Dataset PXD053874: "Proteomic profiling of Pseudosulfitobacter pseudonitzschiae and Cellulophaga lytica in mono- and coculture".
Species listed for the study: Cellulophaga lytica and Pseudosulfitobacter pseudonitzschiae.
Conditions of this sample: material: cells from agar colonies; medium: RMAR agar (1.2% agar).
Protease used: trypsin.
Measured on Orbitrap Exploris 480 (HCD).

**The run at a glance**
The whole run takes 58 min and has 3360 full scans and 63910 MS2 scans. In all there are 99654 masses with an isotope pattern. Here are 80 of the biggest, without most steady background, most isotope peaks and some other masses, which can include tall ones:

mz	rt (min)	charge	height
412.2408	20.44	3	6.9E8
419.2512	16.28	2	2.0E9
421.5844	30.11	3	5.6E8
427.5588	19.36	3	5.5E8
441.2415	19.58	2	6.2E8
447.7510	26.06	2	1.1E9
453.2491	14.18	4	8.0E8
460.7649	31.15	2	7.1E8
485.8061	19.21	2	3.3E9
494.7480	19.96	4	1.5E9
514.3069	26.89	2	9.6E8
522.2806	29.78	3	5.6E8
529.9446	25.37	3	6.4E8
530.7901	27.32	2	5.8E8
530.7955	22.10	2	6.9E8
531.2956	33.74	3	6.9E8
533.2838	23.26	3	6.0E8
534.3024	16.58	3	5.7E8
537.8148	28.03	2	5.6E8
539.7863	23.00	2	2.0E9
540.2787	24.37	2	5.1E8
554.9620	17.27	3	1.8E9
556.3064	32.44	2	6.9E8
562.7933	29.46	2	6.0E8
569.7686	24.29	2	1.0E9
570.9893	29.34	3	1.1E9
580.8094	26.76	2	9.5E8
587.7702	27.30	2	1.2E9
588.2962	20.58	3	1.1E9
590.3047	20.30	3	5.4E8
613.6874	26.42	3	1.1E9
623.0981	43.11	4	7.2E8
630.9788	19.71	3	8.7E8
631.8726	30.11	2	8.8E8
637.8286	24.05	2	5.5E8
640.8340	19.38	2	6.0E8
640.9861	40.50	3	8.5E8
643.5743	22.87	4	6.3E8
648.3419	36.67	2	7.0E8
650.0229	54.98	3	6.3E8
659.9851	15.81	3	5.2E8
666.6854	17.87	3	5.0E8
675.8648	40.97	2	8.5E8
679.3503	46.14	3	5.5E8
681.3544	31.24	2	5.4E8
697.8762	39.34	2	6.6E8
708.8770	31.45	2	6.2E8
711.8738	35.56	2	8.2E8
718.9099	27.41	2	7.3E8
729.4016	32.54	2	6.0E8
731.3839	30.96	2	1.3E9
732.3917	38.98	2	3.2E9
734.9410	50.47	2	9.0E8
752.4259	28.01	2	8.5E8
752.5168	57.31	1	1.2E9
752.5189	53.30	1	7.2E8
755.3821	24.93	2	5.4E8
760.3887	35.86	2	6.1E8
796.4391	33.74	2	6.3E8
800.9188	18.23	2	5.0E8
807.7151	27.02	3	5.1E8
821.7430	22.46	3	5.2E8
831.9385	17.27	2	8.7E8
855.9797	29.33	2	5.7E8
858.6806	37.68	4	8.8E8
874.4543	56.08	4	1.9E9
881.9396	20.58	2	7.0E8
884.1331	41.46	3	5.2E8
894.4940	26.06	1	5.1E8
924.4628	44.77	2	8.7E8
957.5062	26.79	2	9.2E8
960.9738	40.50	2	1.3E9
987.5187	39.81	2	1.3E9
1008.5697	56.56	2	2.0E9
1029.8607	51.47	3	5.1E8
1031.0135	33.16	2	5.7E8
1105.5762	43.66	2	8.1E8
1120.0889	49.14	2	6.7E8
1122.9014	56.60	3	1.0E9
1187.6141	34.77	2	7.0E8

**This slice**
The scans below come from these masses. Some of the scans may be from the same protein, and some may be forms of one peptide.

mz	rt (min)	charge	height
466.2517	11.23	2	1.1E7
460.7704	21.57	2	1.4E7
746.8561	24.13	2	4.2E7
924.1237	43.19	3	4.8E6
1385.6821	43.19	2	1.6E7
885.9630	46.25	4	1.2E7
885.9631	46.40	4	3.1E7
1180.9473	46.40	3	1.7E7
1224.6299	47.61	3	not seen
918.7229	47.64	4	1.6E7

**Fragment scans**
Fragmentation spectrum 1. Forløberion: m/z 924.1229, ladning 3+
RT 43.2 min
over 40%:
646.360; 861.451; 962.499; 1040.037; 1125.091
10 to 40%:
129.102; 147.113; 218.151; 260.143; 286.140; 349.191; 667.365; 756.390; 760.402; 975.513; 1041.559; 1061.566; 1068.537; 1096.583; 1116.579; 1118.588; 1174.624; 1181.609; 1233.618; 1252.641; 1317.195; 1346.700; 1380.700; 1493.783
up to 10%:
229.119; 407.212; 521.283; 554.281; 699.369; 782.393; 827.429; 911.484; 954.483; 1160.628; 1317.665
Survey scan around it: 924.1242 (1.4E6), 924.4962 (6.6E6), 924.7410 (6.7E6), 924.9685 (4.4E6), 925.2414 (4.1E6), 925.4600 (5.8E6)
Best hit: MIDIDNANILGLDESDPNGADDIIVK
Match confidence: low, 60%
Other possibilities: something unlisted - low, 40%
From: Cytochrome c oxidase subunit 2 (Celly_1862, F0RCI8), if the peptide is right
Fragment ions:
- y1-H2O, 129.102
- y10, 1041.559
- y1, 147.113
- b13-H2O, 1380.700
- y10++, 521.283
Likely co-fragmented peptide: MKFFIDTANLAQIKEAQELGVLDGVTTNPSLMAK, 4+, precursor 924.24. Ions: y2 218.151, b2 260.143, y3 349.191, b3 407.212, b4 554.281, y6 646.360, b5 667.365, y7 760.402, b6 782.393, y8 861.451, y9 962.499, y10 1061.566, y11 1118.588, b10 1181.609, y12 1233.618, b11 1252.641, y13 1346.700, b13 1493.783

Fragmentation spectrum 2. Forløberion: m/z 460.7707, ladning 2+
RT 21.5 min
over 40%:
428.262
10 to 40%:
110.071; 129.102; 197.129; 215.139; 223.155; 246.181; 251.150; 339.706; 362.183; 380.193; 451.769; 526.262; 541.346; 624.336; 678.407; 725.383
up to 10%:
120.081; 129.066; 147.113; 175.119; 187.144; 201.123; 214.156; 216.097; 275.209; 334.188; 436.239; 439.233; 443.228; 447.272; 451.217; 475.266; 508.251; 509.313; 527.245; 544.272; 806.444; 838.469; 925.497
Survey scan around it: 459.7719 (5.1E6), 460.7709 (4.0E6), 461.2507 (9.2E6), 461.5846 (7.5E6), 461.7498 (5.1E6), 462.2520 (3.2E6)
Best hit: ELHLPVGR
Match confidence: high, 99%
From: Cytochrome c oxidase subunit 2 (Celly_1862, F0RCI8)
Fragment ions:
- y4, 428.262
- y5, 541.346
- b3, 380.193
- b3-H2O, 362.183
- y6++, 339.706
- imm H, 110.071
- PV internal, 197.129
- a2, 215.139
- LH internal, 251.150
- p-H2O++, 451.769
- y6, 678.407
- LH-CO internal, 223.155
- y1, 175.119
- b4-H2O, 475.266
- HLPV internal, 447.272

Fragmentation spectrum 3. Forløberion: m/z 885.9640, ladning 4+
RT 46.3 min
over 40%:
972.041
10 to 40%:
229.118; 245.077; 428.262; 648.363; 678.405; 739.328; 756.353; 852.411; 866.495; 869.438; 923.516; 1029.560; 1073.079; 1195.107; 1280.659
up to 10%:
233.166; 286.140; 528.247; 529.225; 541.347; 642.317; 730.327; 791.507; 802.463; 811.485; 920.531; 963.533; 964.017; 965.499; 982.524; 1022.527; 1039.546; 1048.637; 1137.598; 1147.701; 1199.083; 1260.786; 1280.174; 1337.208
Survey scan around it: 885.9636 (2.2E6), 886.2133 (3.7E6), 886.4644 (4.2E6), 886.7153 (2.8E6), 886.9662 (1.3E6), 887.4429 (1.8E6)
Against scan 2, the neutral mass is about 2620.30 Da heavier. The peaks in common include scan 2's y4, y5 and y6.
Best hit: IDIDNANILGLDESDPNGADDIIVKELHLPVGR
Match confidence: high, 99%
From: Cytochrome c oxidase subunit 2 (Celly_1862, F0RCI8)
Fragment ions:
- y18++, 972.041
- y18+++, 648.363
- y4, 428.262
- b8, 869.438
- y20++, 1073.079
- b7, 756.353
- y22++, 1195.107
- y16++, 866.495
- DE internal, 245.077
- b8-NH3, 852.411
- y19++, 1029.560
- y17++, 923.516
- b7-NH3, 739.328
- b2, 229.118
- y6, 678.405
- y24++, 1280.174
- y21++, 1137.598
- y18-NH3++, 963.533
- y9, 1048.637
- y5, 541.347
- GLD internal, 286.140
- y8, 920.531
- b10, 1039.546
- y10, 1147.701
- y14++, 802.463
- b6, 642.317
- b9-NH3, 965.499
- b10-NH3, 1022.527
- b9, 982.524
- y11, 1260.786

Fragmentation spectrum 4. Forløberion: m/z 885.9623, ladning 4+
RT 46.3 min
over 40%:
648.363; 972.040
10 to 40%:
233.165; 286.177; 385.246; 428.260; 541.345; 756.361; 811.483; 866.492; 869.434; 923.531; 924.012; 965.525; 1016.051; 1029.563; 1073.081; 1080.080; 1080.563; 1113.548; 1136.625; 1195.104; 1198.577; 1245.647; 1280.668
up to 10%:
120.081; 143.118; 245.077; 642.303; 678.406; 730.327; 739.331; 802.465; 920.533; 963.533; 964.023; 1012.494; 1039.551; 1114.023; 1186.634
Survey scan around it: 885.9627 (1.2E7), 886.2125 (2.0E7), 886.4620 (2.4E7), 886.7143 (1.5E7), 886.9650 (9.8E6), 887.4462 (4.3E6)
Same precursor as scan 3 and at about the same time. Recurring here: scan 3's y14++, y16++, y17++, y18++, y18+++, y19++, y20++ and y22++.
Best hit: IDIDNANILGLDESDPNGADDIIVKELHLPVGR
Match confidence: fairly high, 90%
From: Cytochrome c oxidase subunit 2 (Celly_1862, F0RCI8)
Fragment ions:
- y18++, 972.040
- y18+++, 648.363
- y20++, 1073.081
- y4, 428.260
- b8, 869.434
- b7, 756.361
- y16++, 866.492
- y22++, 1195.104
- y19++, 1029.563
- y17++, 923.531
- y5, 541.345
- b7-NH3, 739.331
- DE internal, 245.077
- y18-NH3++, 963.533
- y14++, 802.465
- y6, 678.406
- y8, 920.533
- b6, 642.303
- b10, 1039.551

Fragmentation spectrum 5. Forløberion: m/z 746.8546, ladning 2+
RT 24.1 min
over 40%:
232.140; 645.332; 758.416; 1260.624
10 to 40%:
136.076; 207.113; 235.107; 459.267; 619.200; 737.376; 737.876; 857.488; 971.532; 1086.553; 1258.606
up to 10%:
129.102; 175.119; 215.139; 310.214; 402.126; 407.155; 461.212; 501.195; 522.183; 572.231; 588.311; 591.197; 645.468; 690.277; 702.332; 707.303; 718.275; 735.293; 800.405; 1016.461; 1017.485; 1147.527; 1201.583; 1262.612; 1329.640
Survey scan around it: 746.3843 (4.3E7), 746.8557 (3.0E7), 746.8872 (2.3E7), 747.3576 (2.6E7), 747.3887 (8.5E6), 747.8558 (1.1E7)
Best hit: YAGDDNVLGEANVR
Match confidence: high, 99%
From: Cytochrome c oxidase subunit 2 (Celly_1862, F0RCI8)
Fragment ions:
- y7, 758.416
- y6, 645.332
- y12, 1258.606
- a2, 207.113
- imm Y, 136.076
- y8, 857.488
- y9, 971.532
- y4, 459.267
- b2, 235.107
- y10, 1086.553
- b6-NH3, 619.200
- y5, 588.311
- y1, 175.119
- y11, 1201.583
- b4, 407.155
- b7, 735.293
- b5, 522.183
- b7-NH3, 718.275
- y13, 1329.640
- GDDN internal, 402.126
- a7, 707.303

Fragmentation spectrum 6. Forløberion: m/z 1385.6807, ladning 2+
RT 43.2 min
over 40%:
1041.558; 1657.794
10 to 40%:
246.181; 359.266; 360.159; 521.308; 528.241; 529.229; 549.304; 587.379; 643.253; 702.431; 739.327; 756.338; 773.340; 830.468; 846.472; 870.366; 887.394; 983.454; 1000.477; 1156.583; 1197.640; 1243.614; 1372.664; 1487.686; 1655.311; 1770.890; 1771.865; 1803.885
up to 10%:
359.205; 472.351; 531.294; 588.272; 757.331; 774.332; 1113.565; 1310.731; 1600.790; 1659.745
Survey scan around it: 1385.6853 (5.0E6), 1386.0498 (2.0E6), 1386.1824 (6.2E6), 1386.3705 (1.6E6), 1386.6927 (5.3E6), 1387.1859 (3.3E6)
Best hit: MIDIDNANILGLDESDPNGADDIIVK
Match confidence: high, 99%
From: Cytochrome c oxidase subunit 2 (Celly_1862, F0RCI8)
Fragment ions:
- y10, 1041.558
- y16, 1657.794
- b9, 1000.477
- y14, 1487.686
- b3, 360.159
- y17, 1770.890
- b8, 887.394
- b9-NH3, 983.454
- b8-NH3, 870.366
- b7, 773.340
- y3, 359.266
- y12, 1243.614
- y8, 830.468
- y13, 1372.664
- y11, 1156.583
- y5, 587.379
- y2, 246.181
- b5, 588.272
- b10, 1113.565
- y4, 472.351
- y15, 1600.790
Likely co-fragmented peptide: KGTYVPSIPYYNPETGEEVFIDSEKLPSNQWLISPR, 3+, precursor 1385.37. Ions: y3 359.205, b5 549.304, b8 846.472, y10 1197.640, y11 1310.731

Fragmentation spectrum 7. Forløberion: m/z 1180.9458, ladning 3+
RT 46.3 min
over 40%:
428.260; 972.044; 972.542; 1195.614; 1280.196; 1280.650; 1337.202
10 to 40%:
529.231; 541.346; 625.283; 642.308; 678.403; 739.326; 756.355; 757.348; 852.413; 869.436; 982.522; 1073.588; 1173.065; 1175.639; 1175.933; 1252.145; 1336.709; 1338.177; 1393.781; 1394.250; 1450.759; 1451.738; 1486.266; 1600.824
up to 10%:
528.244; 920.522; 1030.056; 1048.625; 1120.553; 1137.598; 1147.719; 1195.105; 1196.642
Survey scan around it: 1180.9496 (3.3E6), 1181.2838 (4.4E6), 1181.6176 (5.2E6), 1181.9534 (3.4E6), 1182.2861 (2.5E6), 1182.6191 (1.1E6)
Same neutral mass as scan 4, at another charge and at about the same time. Recurring here: scan 4's b7, b8, y4, y5, y6, y8, y18++ and y22++.
Best hit: IDIDNANILGLDESDPNGADDIIVKELHLPVGR
Match confidence: fairly high, 90%
From: Cytochrome c oxidase subunit 2 (Celly_1862, F0RCI8)
Fragment ions:
- y18++ 13C, 972.542
- y18++, 972.044
- y4, 428.260
- b8, 869.436
- y25++, 1336.709
- b7, 756.355
- b8-NH3, 852.413
- b7-NH3, 739.326
- b6-NH3, 625.283
- b6, 642.308
- y5, 541.346
- y6, 678.403
- b9, 982.522
- y22++, 1195.105
- y21++, 1137.598
- y9, 1048.625
- y8, 920.522

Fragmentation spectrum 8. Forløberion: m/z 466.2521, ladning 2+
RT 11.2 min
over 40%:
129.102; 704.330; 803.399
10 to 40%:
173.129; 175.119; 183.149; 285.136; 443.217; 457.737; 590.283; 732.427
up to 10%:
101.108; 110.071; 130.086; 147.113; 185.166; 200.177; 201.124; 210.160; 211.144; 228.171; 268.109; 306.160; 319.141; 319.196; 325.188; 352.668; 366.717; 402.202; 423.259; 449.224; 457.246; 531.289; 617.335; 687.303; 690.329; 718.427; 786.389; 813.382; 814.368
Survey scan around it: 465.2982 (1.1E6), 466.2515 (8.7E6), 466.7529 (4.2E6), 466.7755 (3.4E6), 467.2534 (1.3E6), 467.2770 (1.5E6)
Best hit: KVNFHMR
Match confidence: high, 99%
From: Cytochrome c oxidase subunit 2 (Celly_1862, F0RCI8)
Fragment ions:
- y5, 704.330
- y6, 803.399
- p-NH3++, 457.737
- y4, 590.283
- FH internal, 285.136
- y3, 443.217
- y1, 175.119
- y5-NH3, 687.303
- imm H, 110.071
- a1, 101.108
- y5++, 352.668
- y2, 306.160
- b2, 228.171
- p-H2O++, 457.246
- b2-NH3, 211.144
- b2-H2O, 210.160
- y6++, 402.202
- b3-NH3, 325.188
- a2, 200.177

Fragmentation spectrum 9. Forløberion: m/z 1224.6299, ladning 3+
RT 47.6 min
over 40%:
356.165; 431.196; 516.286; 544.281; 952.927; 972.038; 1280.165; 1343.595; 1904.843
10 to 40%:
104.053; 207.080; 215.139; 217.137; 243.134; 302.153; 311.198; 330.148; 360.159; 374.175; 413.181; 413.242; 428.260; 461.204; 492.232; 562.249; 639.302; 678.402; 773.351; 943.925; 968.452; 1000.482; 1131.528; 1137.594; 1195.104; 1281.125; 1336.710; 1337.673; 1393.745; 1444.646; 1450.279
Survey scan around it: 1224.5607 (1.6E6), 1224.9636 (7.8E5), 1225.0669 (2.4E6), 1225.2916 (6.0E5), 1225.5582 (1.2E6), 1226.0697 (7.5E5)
Against scan 3, the neutral mass is about 131.04 Da heavier. Shared peaks include scan 3's y4, y6, y18++, y21++, y22++ and y24++. Shifted by that mass: that scan's b2 to 360.159 (b3 here), b6 to 773.351 (b7 here), b8 to 1000.482 (b9 here).
Best hit: MIDIDNANILGLDESDPNGADDIIVKELHLPVGR
Match confidence: fairly high, 90%
From: Cytochrome c oxidase subunit 2 (Celly_1862, F0RCI8)
Fragment ions:
- y18++, 972.038
- y24++, 1280.165
- y25++, 1336.710
- y4, 428.260
- b3, 360.159
- y22++, 1195.104
- a2, 217.137
- b9, 1000.482
- imm M, 104.053
- y21++, 1137.594
- y27++, 1450.279
- y6, 678.402
- b7, 773.351
Likely co-fragmented peptide: ELMGIPSFETPDYSELFSEEK, 2+, precursor 1224.56. Ions: b2 243.134, b3 374.175, b4 431.196, y4 492.232, b5 544.281, y5 639.302, y9 1131.528, y11 1343.595, y12 1444.646, y16 1904.843

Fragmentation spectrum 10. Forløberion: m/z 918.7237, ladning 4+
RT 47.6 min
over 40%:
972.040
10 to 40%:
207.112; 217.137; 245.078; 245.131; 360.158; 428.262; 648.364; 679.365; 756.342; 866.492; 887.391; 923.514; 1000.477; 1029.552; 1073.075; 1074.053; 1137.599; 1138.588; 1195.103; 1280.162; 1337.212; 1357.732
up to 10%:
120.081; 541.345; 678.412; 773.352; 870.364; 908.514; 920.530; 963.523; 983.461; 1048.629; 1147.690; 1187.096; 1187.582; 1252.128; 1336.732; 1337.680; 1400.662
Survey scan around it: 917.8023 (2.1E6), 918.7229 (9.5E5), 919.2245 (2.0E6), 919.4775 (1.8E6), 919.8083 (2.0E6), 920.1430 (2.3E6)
Same neutral mass as scan 9, in a different charge state and at about the same time. Shared peaks include that scan's b7, b9, y4, y6, y18++, y21++, y22++ and y24++.
Best hit: MIDIDNANILGLDESDPNGADDIIVKELHLPVGR
Match confidence: high, 99%
From: Cytochrome c oxidase subunit 2 (Celly_1862, F0RCI8)
Fragment ions:
- y18++, 972.040
- y4, 428.262
- y18+++, 648.364
- a2, 217.137
- y24++, 1280.162
- y22++, 1195.103
- b9, 1000.477
- y20++, 1073.075
- b3, 360.158
- y19++, 1029.552
- b8, 887.391
- y16++, 866.492
- y21++, 1137.599
- b2, 245.131
- DE internal, 245.078
- y17++, 923.514
- y6, 678.412
- y10, 1147.690
- y18-NH3++, 963.523
- b9-NH3, 983.461
- y8, 920.530
- y5, 541.345
- y9, 1048.629
- b8-NH3, 870.364
- b7, 773.352

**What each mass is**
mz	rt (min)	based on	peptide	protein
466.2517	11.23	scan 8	KVNFHMR	Cytochrome c oxidase subunit 2 (F0RCI8)
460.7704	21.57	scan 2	ELHLPVGR	Cytochrome c oxidase subunit 2 (F0RCI8)
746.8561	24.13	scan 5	YAGDDNVLGEANVR	Cytochrome c oxidase subunit 2 (F0RCI8)
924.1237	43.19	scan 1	MIDIDNANILGLDESDPNGADDIIVK (uncertain)	Cytochrome c oxidase subunit 2 (F0RCI8), if the peptide is right
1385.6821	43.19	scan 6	MIDIDNANILGLDESDPNGADDIIVK	Cytochrome c oxidase subunit 2 (F0RCI8)
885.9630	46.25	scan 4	IDIDNANILGLDESDPNGADDIIVKELHLPVGR	Cytochrome c oxidase subunit 2 (F0RCI8)
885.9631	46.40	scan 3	IDIDNANILGLDESDPNGADDIIVKELHLPVGR	Cytochrome c oxidase subunit 2 (F0RCI8)
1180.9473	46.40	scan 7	IDIDNANILGLDESDPNGADDIIVKELHLPVGR	Cytochrome c oxidase subunit 2 (F0RCI8)
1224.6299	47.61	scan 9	MIDIDNANILGLDESDPNGADDIIVKELHLPVGR	Cytochrome c oxidase subunit 2 (F0RCI8)
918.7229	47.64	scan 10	MIDIDNANILGLDESDPNGADDIIVKELHLPVGR	Cytochrome c oxidase subunit 2 (F0RCI8)

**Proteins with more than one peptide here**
- Scans 2, 3, 4, 5, 6, 7, 8, 9 and 10: 6 peptides of Cytochrome c oxidase subunit 2 (Celly_1862, F0RCI8). These scans cover residues 180-234 of its 355 residues. Scan 1 may belong here too.